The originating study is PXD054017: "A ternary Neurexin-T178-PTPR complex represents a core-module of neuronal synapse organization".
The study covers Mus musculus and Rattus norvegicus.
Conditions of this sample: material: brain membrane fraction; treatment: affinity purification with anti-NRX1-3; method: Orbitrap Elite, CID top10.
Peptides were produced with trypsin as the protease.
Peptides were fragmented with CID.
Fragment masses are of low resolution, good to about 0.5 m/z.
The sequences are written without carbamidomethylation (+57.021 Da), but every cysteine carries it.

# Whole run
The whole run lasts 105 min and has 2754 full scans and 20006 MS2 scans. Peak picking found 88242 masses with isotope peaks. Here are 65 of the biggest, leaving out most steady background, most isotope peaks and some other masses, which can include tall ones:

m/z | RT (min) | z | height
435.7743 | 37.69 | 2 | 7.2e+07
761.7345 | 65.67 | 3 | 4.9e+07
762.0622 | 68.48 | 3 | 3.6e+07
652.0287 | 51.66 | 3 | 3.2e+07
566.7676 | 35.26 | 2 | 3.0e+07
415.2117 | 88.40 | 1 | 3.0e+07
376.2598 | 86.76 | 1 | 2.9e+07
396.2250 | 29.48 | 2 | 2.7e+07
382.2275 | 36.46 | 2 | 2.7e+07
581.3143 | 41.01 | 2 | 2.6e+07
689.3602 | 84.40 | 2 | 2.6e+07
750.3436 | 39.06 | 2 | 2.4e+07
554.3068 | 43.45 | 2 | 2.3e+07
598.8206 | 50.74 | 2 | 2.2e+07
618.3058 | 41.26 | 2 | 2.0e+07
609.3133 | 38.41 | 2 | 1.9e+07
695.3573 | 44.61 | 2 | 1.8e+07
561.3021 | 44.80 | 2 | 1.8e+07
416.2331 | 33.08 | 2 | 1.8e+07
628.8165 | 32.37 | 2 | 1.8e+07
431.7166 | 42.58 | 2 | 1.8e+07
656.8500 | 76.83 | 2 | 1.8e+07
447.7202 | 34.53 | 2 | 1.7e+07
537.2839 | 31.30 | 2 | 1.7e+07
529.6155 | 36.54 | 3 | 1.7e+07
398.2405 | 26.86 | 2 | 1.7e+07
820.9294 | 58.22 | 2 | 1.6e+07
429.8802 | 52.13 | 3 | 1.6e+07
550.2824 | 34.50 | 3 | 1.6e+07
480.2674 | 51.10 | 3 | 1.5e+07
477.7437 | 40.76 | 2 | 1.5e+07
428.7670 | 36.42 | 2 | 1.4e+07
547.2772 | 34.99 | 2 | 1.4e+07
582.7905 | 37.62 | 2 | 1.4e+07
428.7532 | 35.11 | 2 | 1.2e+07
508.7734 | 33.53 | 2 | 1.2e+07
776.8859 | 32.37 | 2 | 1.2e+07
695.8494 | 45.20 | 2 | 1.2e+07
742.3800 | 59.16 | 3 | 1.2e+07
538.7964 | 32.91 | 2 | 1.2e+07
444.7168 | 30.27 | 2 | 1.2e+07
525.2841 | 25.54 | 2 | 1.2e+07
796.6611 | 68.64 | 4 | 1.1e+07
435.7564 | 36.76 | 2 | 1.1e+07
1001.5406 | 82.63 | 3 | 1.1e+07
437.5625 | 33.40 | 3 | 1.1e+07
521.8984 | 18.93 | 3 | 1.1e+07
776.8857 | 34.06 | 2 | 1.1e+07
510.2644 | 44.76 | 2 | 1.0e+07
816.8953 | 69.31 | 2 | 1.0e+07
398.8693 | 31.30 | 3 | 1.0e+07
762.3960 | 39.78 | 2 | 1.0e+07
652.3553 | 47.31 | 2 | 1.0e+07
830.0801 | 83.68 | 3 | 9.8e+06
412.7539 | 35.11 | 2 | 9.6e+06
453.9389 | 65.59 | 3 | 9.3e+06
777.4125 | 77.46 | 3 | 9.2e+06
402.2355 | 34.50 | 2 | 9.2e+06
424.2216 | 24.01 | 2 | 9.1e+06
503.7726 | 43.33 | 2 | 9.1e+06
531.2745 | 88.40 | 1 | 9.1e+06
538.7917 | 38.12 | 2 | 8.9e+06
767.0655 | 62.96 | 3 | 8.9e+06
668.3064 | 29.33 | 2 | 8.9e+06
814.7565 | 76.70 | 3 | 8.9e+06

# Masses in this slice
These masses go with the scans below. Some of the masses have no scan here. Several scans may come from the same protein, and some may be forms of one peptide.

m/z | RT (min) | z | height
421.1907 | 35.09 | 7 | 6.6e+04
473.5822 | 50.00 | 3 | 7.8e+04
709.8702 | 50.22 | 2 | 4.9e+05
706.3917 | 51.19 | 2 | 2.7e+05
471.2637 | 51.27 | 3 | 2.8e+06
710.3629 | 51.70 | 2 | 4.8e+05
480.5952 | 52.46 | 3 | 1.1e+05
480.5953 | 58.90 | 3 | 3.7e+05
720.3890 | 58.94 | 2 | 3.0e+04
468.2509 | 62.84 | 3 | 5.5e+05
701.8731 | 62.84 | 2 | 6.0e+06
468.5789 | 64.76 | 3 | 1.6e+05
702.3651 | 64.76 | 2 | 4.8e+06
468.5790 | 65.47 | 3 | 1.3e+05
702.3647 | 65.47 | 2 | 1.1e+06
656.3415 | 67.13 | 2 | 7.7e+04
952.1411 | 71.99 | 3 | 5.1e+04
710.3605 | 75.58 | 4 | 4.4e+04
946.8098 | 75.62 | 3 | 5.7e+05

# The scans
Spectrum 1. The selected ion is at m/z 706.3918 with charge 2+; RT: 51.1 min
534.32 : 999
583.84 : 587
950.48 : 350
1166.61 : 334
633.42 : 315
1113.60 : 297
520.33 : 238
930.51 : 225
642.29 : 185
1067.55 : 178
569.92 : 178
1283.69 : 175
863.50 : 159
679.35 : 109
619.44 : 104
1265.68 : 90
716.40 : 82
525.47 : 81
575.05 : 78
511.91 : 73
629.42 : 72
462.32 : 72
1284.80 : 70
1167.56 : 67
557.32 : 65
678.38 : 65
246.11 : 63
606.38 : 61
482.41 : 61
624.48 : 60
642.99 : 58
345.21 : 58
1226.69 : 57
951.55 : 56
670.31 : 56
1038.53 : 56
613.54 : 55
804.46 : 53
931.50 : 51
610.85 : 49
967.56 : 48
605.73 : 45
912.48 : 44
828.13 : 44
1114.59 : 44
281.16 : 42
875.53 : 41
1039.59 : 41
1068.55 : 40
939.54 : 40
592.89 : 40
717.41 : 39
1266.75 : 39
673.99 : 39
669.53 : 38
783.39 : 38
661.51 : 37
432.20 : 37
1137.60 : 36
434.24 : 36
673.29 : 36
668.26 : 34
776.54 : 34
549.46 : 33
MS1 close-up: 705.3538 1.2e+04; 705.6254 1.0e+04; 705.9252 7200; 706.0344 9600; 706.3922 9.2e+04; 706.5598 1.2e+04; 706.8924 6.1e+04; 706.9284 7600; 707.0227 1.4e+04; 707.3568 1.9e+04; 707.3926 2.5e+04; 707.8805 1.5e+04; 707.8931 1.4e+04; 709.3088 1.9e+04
Peptide: KGIYSFSFHVVK, 99%
Explained peaks: y2 246.11 | y3 345.21 | y4 482.41 | y5 629.42 | y6 716.40 | y7 863.50 | y8 950.48 | y9 1113.60 | y9²⁺ 557.32 | y10 1226.69 | y11 1283.69 | y11²⁺ 642.29 | b4 462.32 | b5 549.46 | b7 783.39 | b8 930.51 | b9 1067.55 | b9²⁺ 534.32 | b10 1166.61 | b10²⁺ 583.84 | b11 1265.68 | b3-H2O 281.16 | b6-H2O 678.38 | b6-NH3 679.35 | b8-H2O 912.48 | b9-H2O²⁺ 525.47 | a4 434.24 | b11²⁺ or y11-H2O²⁺ 633.42 | y6 isotope 717.41 | b8 isotope 931.50 | y8 isotope 951.55 | b9 isotope 1068.55 | y9 isotope 1114.59 | b10 isotope 1167.56 | y11 isotope 1284.80

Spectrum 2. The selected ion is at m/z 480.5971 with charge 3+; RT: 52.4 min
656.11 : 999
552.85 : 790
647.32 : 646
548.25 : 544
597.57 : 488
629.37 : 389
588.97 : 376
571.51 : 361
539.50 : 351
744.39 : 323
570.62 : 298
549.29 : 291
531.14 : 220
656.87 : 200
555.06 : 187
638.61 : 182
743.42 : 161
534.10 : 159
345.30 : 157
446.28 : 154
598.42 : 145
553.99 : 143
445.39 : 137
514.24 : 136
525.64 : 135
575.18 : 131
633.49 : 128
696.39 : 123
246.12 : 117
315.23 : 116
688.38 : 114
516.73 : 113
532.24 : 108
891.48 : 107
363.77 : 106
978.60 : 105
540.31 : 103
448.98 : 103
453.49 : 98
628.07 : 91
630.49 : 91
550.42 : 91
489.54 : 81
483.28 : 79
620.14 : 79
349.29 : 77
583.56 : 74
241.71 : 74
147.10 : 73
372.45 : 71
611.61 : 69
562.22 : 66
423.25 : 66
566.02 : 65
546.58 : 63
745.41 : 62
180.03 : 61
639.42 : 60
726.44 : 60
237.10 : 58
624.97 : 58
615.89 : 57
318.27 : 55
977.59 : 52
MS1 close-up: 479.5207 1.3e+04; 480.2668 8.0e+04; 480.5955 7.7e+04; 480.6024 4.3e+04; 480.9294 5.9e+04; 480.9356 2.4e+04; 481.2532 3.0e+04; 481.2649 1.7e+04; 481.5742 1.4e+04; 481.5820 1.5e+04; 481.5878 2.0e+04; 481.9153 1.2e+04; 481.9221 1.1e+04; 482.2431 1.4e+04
Compared with scan 1, the neutral mass is about 28.00 Da heavier. Shared peaks include scan 1's y2, y3 and y5. Shifted by that mass, divided by the ion's charge: scan 1's b9²⁺ to 548.25, b10²⁺ to 597.57, y6 to 744.39, y7 to 891.48, y8 to 978.60.
Peptide: KGIYSFS(+27.99)FHVVK, 90%
Explained peaks: y1 147.10 | y2 246.12 | y3 345.30 | y4²⁺ 241.71 | y5 629.37 | y5²⁺ 315.23 | y6 744.39 | y7 891.48 | y7²⁺ 446.28 | y8 978.60 | y9²⁺ 571.51 | y10²⁺ 628.07 | y11²⁺ 656.11 | b6 696.39 | b9²⁺ 548.25 | b10²⁺ 597.57 | b11²⁺ 647.32 | y6-H2O 726.44 | b9-H2O²⁺ 539.50 | b10-H2O²⁺ 588.97 | y5 isotope 630.49 | y6 isotope 745.41

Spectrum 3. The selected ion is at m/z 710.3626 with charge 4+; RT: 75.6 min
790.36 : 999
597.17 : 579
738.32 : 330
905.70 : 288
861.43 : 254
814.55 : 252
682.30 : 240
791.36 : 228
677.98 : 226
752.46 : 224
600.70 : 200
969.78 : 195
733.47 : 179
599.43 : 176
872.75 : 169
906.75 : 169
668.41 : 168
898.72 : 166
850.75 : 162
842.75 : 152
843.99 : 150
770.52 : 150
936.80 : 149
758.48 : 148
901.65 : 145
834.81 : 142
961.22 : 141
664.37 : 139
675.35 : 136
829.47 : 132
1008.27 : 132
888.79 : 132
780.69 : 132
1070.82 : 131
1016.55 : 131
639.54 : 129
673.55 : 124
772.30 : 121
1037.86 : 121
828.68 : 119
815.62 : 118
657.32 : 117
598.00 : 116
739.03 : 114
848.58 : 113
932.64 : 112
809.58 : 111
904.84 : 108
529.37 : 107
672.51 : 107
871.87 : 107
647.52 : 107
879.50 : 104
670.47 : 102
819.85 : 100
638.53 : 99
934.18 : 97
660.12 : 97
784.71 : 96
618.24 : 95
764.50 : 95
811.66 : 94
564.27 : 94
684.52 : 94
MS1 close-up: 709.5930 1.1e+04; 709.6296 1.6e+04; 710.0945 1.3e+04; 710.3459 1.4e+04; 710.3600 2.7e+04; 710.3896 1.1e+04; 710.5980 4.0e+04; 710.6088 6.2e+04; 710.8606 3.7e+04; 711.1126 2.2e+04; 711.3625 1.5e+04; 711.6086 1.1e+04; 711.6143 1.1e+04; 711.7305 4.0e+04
Peptide: QTIQVSLMQNGYPVISAFAGDQDVTR, 90%
Explained peaks: y5 618.24 | y6 733.47 | y7 790.36 | y8 861.43 | y14²⁺ 738.32 | y16²⁺ 848.58 | y17²⁺ 905.70 | y18²⁺ 969.78 | b6 657.32 | b7 770.52 | b8 901.65 | b14²⁺ 780.69 | y7 isotope 791.36

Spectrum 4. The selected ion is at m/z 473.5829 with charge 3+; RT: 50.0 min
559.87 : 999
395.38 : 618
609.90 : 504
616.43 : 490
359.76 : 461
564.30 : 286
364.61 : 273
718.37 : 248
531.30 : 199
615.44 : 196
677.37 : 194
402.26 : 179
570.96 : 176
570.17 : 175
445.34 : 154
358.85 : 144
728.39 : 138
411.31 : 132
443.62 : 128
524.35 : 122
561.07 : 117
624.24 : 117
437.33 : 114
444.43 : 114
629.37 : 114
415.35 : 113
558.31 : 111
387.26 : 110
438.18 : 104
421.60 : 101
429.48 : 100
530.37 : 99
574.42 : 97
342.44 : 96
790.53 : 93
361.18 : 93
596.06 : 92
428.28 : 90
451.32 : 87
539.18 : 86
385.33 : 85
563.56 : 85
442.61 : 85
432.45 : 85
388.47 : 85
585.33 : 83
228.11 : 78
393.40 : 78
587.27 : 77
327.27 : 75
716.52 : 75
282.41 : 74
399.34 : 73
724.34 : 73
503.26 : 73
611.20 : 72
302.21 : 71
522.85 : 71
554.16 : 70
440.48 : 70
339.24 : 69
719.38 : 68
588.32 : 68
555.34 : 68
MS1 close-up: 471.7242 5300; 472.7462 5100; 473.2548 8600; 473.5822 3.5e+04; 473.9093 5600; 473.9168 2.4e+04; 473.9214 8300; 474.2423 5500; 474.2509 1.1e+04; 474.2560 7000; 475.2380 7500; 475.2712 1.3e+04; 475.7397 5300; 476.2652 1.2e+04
Peptide: EAASNGVLLLM(+15.99)ER, 99%
Explained peaks: y3 451.32 | y4 564.30 | y5 677.37 | y5²⁺ 339.24 | y6 790.53 | y7²⁺ 445.34 | y10²⁺ 574.42 | y11²⁺ 609.90 | b6 530.37 | b7 629.37 | b9²⁺ 428.28 | b11²⁺ 558.31 | b7-H2O 611.20 | b8-H2O 724.34

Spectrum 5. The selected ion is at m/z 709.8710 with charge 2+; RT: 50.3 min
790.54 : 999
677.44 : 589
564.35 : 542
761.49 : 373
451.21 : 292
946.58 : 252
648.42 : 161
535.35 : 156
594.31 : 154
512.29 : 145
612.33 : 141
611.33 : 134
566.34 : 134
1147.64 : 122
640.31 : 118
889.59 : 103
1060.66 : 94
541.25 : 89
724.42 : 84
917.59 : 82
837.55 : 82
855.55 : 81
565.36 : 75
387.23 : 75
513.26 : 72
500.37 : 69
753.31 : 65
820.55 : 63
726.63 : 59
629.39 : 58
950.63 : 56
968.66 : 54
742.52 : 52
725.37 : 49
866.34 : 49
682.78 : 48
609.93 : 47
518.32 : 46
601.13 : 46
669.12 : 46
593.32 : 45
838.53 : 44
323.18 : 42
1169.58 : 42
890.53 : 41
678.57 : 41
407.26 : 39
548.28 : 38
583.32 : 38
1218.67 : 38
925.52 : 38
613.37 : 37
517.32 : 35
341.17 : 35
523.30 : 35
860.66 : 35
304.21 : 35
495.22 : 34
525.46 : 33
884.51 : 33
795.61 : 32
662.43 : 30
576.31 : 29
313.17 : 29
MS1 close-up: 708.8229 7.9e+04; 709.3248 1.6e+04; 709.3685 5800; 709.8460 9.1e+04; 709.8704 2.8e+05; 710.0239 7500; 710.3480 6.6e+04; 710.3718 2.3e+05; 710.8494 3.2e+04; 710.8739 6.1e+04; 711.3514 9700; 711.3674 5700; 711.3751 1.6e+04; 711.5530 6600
Same neutral mass as scan 4, at another charge and at about the same time. Shared peaks include scan 4's b7, y3, y4, y5, y6 and y11²⁺.
Peptide: EAASNGVLLLM(+15.99)ER, 99%
Explained peaks: y2 304.21 | y3 451.21 | y4 564.35 | y5 677.44 | y6 790.54 | y7 889.59 | y8 946.58 | y9 1060.66 | y10 1147.64 | y11 1218.67 | y11²⁺ 609.93 | b7 629.39 | b8 742.52 | b9 855.55 | b10 968.66 | b4-H2O 341.17 | b6-H2O 512.29 | b7-H2O 611.33 | b7-NH3 612.33 | b8-H2O 724.42 | b9-H2O 837.55 | b10-H2O 950.63 | y4 isotope 565.36 | b7-NH3 isotope 613.37 | y5 isotope 678.57 | y7 isotope 890.53

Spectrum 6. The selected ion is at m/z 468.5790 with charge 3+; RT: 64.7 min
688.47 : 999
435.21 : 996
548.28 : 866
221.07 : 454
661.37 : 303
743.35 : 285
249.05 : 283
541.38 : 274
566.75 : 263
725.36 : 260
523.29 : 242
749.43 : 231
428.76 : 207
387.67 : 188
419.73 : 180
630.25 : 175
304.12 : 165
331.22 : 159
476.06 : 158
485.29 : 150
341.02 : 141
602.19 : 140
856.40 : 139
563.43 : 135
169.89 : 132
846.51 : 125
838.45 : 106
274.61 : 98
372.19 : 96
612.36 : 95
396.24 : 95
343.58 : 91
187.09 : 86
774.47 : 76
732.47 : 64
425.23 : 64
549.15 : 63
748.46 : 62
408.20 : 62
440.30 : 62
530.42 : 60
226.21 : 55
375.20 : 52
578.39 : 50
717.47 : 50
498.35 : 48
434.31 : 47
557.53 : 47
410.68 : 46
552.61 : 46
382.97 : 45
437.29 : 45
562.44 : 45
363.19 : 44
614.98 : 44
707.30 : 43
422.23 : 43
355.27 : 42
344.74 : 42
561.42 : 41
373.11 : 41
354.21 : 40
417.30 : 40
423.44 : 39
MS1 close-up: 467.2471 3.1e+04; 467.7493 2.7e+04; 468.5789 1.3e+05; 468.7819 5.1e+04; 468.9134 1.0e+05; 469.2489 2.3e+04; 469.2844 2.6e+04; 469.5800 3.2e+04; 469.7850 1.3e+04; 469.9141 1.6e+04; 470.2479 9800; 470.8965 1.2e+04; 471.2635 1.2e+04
Peptide: EAASN(+0.98)GVLLLMER, 95%
Explained peaks: y2 304.12 | y3 435.21 | y4 548.28 | y4²⁺ 274.61 | y5 661.37 | y6 774.47 | y6²⁺ 387.67 | y7²⁺ 437.29 | y9²⁺ 523.29 | y10²⁺ 566.75 | b7 630.25 | b8 743.35 | b8²⁺ 372.19 | b9 856.40 | b10²⁺ 485.29 | b8-H2O 725.36 | b8-H2O²⁺ 363.19 | b9-H2O 838.45 | b9-H2O²⁺ 419.73 | y5²⁺ or a4 331.22 | y4 isotope 549.15

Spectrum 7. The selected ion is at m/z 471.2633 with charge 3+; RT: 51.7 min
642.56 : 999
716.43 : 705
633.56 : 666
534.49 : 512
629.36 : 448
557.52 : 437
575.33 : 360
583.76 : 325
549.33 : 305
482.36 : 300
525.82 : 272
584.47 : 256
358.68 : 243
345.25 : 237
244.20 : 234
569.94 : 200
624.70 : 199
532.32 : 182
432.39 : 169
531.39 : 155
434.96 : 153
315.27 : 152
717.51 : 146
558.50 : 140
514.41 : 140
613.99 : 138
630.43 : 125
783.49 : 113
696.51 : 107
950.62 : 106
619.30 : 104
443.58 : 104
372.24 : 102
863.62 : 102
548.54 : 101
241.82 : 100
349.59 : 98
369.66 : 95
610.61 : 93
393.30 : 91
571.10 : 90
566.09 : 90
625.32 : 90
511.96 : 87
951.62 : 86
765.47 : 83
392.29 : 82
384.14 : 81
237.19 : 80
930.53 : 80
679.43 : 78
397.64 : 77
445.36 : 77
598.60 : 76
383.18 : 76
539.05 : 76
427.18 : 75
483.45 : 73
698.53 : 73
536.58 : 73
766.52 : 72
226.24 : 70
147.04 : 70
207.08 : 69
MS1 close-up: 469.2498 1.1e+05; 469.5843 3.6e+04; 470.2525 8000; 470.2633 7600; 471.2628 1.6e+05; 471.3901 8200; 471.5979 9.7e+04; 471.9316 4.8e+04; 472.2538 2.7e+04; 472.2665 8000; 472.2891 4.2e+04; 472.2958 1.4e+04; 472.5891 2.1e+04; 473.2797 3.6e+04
The same neutral mass as scan 1, at another charge. The peaks in common include that scan's y3, y4, y5, y6, y7, y8, y9²⁺ and y11²⁺.
Peptide: KGIYSFSFHVVK, 99%
Explained peaks: y1 147.04 | y3 345.25 | y4 482.36 | y4²⁺ 241.82 | y5 629.36 | y5²⁺ 315.27 | y6 716.43 | y6²⁺ 358.68 | y7 863.62 | y7²⁺ 432.39 | y8 950.62 | y9²⁺ 557.52 | y10²⁺ 613.99 | y11²⁺ 642.56 | b5 549.33 | b6 696.51 | b7 783.49 | b7²⁺ 392.29 | b8 930.53 | b9²⁺ 534.49 | b10²⁺ 583.76 | b11²⁺ 633.56 | b4-NH3 445.36 | b5-H2O 531.39 | b5-NH3 532.32 | b6-NH3 679.43 | b7-H2O²⁺ 383.18 | y4 isotope 483.45 | y5 isotope 630.43 | y6 isotope 717.51

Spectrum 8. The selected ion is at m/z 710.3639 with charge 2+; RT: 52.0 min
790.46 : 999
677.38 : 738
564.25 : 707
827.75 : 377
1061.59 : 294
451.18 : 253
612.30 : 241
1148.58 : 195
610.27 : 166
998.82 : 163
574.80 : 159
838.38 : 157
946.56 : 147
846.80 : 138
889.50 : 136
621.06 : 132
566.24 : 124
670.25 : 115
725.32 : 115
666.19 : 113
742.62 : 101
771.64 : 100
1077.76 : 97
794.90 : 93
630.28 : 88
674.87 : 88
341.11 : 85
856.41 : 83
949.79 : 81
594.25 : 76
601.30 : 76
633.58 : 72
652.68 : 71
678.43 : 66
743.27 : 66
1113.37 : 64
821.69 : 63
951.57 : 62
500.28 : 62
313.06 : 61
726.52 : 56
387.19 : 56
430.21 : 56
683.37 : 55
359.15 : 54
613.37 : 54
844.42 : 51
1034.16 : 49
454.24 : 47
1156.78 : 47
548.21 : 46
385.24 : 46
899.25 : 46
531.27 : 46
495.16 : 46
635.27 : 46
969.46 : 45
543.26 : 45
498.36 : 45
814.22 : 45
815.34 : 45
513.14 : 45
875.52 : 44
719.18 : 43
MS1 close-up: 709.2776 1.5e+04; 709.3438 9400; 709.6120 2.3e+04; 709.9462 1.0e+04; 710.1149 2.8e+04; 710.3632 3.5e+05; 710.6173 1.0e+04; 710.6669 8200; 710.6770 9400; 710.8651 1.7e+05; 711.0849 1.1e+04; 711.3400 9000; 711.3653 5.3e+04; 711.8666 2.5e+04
Relative to scan 5, this peptide measures about 0.99 Da heavier. Shared peaks include scan 5's y3, y4, y5, y6, y7, y8 and y11²⁺.
Peptide: EAASN(+0.98)GVLLLM(+15.99)ER, 99%
Explained peaks: y3 451.18 | y4 564.25 | y5 677.38 | y6 790.46 | y7 889.50 | y8 946.56 | y9 1061.59 | y10 1148.58 | y10²⁺ 574.80 | y11²⁺ 610.27 | b4 359.15 | b7 630.28 | b8 743.27 | b9 856.41 | b10 969.46 | b4-H2O 341.11 | b6-H2O 513.14 | b7-H2O 612.30 | b8-H2O 725.32 | b9-H2O 838.38 | b10-H2O 951.57 | y5 isotope 678.43 | b8-H2O isotope 726.52

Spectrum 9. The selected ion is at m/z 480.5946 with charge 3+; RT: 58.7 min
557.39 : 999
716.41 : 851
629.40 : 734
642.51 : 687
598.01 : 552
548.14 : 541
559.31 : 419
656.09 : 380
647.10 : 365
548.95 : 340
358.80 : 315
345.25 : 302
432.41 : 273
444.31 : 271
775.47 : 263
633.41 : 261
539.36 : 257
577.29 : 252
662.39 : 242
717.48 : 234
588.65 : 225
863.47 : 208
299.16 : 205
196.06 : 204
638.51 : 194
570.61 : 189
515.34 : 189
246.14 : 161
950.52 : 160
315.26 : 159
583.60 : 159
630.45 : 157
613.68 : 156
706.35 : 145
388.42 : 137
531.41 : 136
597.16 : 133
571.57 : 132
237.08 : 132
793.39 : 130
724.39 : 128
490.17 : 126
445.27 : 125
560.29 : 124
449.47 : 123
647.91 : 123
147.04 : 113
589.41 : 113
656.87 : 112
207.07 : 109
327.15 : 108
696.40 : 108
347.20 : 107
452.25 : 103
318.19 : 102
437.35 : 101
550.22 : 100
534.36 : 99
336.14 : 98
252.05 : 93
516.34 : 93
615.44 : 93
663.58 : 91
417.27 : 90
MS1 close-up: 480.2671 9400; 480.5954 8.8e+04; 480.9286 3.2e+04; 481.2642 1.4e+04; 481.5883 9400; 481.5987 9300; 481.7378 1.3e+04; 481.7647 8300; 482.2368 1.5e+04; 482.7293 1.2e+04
Same precursor as scan 2, but 6 min later. A modification may sit on another residue here, which would move the fragments between the two sites. Shared peaks include scan 2's b9²⁺, b10²⁺, b11²⁺, y1, y2, y3, y5 and y5²⁺.
Peptide: (+27.99)-KGIYSFSFHVVK, 85%
Explained peaks: y1 147.04 | y2 246.14 | y3 345.25 | y5 629.40 | y5²⁺ 315.26 | y6 716.41 | y6²⁺ 358.80 | y7 863.47 | y7²⁺ 432.41 | y8 950.52 | y9²⁺ 557.39 | y11²⁺ 642.51 | b4 490.17 | b5 577.29 | b6 724.39 | b9²⁺ 548.14 | b10²⁺ 598.01 | b11²⁺ 647.10 | b2-H2O 196.06 | b5-H2O 559.31 | b6-H2O 706.35 | b7-H2O 793.39 | b11-H2O²⁺ 638.51 | a3 299.16 | b3 or y3-H2O 327.15 | y5 isotope 630.45 | y6 isotope 717.48

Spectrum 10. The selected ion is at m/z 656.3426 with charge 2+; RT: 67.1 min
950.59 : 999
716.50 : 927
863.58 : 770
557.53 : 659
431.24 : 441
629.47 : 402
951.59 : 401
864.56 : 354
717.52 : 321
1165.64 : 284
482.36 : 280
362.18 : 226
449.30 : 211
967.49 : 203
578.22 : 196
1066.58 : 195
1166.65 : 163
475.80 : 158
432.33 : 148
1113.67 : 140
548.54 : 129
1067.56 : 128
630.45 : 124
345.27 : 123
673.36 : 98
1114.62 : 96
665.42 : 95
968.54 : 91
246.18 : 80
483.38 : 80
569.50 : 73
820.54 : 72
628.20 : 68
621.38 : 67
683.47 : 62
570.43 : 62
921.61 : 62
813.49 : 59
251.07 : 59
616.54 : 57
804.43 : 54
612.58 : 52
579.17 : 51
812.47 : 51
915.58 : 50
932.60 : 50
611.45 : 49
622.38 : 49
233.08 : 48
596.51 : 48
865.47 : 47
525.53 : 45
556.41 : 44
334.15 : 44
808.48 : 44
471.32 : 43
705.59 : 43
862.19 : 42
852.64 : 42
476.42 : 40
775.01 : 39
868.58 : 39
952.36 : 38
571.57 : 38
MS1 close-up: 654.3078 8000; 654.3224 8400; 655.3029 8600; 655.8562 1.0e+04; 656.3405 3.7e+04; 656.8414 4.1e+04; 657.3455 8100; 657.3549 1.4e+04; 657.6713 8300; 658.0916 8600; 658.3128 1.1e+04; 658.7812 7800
Against scan 9, the neutral mass is about 128.09 Da lighter. Shared peaks include scan 9's y2, y3, y5, y6, y7, y8 and y9²⁺. Shifted by that mass: that scan's b4 to 362.18 (b3 here), b5 to 449.30 (b4 here).
Peptide: (+27.99)-GIYSFSFHVVK, 90%
Explained peaks: y2 246.18 | y3 345.27 | y4 482.36 | y5 629.47 | y6 716.50 | y7 863.58 | y8 950.59 | y8²⁺ 475.80 | y9 1113.67 | y9²⁺ 557.53 | b3 362.18 | b4 449.30 | b6 683.47 | b8 967.49 | b9 1066.58 | b10 1165.64 | y5-H2O 611.45 | y8-H2O 932.60 | y9-H2O²⁺ 548.54 | b4-H2O 431.24 | b6-H2O 665.42 | b7-H2O 812.47 | y4 isotope 483.38 | y5 isotope 630.45 | y6 isotope 717.52 | y7 isotope 864.56 | y8 isotope 951.59 | b8 isotope 968.54 | b9 isotope 1067.56 | y9 isotope 1114.62 | b10 isotope 1166.65

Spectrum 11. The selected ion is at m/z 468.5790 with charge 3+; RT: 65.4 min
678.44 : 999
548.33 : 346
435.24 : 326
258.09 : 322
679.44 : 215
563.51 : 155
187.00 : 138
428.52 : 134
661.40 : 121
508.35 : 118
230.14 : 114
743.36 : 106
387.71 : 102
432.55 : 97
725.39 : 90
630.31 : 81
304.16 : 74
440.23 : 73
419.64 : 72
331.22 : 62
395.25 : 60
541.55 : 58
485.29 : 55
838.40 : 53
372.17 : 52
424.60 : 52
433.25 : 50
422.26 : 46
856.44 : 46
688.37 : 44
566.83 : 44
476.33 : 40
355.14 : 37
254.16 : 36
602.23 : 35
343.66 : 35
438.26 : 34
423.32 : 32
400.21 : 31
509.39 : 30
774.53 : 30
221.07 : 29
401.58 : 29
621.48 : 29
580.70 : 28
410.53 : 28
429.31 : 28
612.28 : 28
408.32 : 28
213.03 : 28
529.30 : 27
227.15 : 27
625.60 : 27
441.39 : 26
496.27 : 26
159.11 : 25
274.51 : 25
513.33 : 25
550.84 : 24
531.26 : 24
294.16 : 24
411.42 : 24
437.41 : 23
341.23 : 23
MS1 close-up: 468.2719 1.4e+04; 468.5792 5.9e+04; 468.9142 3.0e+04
Same precursor as scan 6. Recurring here: that scan's y2, y3, y4, y5, y6, y6²⁺, y7²⁺ and y10²⁺.
Peptide: EAASN(+0.98)GVLLLMER, 95%
Explained peaks: y2 304.16 | y3 435.24 | y4 548.33 | y5 661.40 | y6 774.53 | y6²⁺ 387.71 | y7²⁺ 437.41 | y10²⁺ 566.83 | b7 630.31 | b8 743.36 | b9 856.44 | b11²⁺ 550.84 | b3-H2O 254.16 | b7-H2O 612.28 | b8-H2O 725.39 | y7-H2O²⁺ or b9²⁺ 428.52

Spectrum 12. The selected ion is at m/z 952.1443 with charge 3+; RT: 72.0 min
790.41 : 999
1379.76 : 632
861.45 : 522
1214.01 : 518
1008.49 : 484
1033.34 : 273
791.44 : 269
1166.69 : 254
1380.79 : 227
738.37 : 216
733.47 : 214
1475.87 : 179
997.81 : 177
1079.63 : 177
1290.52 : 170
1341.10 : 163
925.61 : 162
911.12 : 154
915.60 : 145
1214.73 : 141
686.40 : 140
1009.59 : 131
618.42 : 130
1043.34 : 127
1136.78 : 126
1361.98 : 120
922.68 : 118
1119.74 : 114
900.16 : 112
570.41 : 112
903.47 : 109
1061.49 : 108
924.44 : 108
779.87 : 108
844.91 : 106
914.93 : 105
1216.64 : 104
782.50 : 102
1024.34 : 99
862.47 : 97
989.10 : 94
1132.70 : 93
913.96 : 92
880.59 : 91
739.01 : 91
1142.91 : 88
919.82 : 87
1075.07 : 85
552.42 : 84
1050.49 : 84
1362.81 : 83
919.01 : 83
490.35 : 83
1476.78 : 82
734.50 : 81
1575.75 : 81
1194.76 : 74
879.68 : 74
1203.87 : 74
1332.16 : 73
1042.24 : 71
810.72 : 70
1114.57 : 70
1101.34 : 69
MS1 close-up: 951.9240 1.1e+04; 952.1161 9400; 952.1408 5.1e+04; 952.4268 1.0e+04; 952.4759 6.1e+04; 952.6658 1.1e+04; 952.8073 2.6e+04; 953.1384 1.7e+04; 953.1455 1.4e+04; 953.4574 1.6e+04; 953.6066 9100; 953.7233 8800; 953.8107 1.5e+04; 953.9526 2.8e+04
Against scan 3, the neutral mass is about 15.99 Da heavier. The peaks in common include that scan's y5, y6, y7 and y8.
Peptide: QTIQVSLM(+15.99)QNGYPVISAFAGDQDVTR, 99%
Explained peaks: y4 490.35 | y5 618.42 | y6 733.47 | y7 790.41 | y8 861.45 | y9 1008.49 | y10 1079.63 | y11 1166.69 | y14 1475.87 | y19²⁺ 1043.34 | b5 570.41 | b11 1216.64 | b12 1379.76 | b14 1575.75 | b18²⁺ 997.81 | b19²⁺ 1033.34 | b24²⁺ 1290.52 | b5-H2O 552.42 | b16-H2O²⁺ 879.68 | b19-H2O²⁺ 1024.34 | y6 isotope 734.50 | y7 isotope 791.44 | y8 isotope 862.47 | y9 isotope 1009.59 | b12 isotope 1380.79

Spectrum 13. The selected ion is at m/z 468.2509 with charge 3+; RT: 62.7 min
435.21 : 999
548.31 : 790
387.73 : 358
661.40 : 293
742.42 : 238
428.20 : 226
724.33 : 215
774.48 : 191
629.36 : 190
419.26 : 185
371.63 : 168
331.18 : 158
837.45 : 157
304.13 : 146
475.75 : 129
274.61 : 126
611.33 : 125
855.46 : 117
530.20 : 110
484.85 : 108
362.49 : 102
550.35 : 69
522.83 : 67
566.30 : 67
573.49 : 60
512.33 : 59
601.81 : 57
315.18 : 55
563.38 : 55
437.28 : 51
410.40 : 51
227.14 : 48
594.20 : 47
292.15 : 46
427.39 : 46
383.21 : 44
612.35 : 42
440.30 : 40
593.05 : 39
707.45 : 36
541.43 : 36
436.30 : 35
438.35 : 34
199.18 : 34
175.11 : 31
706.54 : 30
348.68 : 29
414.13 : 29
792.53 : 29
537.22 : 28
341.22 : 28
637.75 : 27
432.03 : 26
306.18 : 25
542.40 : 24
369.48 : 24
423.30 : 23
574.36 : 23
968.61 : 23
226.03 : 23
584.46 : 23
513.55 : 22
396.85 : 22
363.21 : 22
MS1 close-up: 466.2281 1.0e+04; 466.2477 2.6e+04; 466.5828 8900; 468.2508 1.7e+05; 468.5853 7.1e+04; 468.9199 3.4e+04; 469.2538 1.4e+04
Against scan 6, this peptide measures about 0.98 Da lighter. Shared peaks include that scan's y4, y4²⁺, y5, y6, y6²⁺, y7²⁺, y9²⁺ and y10²⁺.
Peptide: EAASNGVLLLMER, 99%
Explained peaks: y1 175.11 | y2 304.13 | y3 435.21 | y4 548.31 | y4²⁺ 274.61 | y5 661.40 | y6 774.48 | y6²⁺ 387.73 | y7²⁺ 437.28 | y9²⁺ 522.83 | y10²⁺ 566.30 | y11²⁺ 601.81 | b6 530.20 | b7 629.36 | b7²⁺ 315.18 | b8 742.42 | b8²⁺ 371.63 | b9 855.46 | b10 968.61 | b10²⁺ 484.85 | b11²⁺ 550.35 | b4-H2O 341.22 | b7-H2O 611.33 | b8-H2O 724.33 | b9-H2O 837.45 | b9-H2O²⁺ 419.26 | b10-H2O²⁺ 475.75 | a4 or y5²⁺ 331.18 | b9²⁺ or y7-H2O²⁺ 428.20 | y3 isotope 436.30 | b7-H2O isotope 612.35

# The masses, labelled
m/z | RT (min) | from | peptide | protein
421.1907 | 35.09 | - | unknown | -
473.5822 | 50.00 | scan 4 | EAASNGVLLLM(+15.99)ER | Cbln2
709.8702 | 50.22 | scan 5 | EAASNGVLLLM(+15.99)ER | Cbln2
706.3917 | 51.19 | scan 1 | KGIYSFSFHVVK | Cbln2
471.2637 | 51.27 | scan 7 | KGIYSFSFHVVK | Cbln2
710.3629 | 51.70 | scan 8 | EAASN(+0.98)GVLLLM(+15.99)ER | Cbln2
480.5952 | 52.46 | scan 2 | KGIYSFS(+27.99)FHVVK | Cbln2
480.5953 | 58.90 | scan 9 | (+27.99)-KGIYSFSFHVVK | Cbln2
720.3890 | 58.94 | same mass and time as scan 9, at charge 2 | (+27.99)-KGIYSFSFHVVK | Cbln2
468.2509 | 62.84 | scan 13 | EAASNGVLLLMER | Cbln2
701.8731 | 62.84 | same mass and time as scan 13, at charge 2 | EAASNGVLLLMER | Cbln2
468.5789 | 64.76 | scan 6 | EAASN(+0.98)GVLLLMER | Cbln2
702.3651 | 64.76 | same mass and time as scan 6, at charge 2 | EAASN(+0.98)GVLLLMER | Cbln2
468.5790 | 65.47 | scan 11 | EAASN(+0.98)GVLLLMER | Cbln2
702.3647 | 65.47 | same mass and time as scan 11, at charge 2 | EAASN(+0.98)GVLLLMER | Cbln2
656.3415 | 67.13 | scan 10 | (+27.99)-GIYSFSFHVVK | Cbln2
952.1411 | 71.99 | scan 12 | QTIQVSLM(+15.99)QNGYPVISAFAGDQDVTR | Cbln2
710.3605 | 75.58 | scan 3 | QTIQVSLMQNGYPVISAFAGDQDVTR | Cbln2
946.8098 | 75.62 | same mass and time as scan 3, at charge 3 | QTIQVSLMQNGYPVISAFAGDQDVTR | Cbln2

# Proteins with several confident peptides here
- Scans 1, 2, 3, 4, 5, 6, 7, 8, 9, 10, 11, 12 and 13: 4 peptides of Cerebellin-2 (Cbln2, Q8BGU2). These scans cover residues 140-151 and 156-194 of its 224 residues.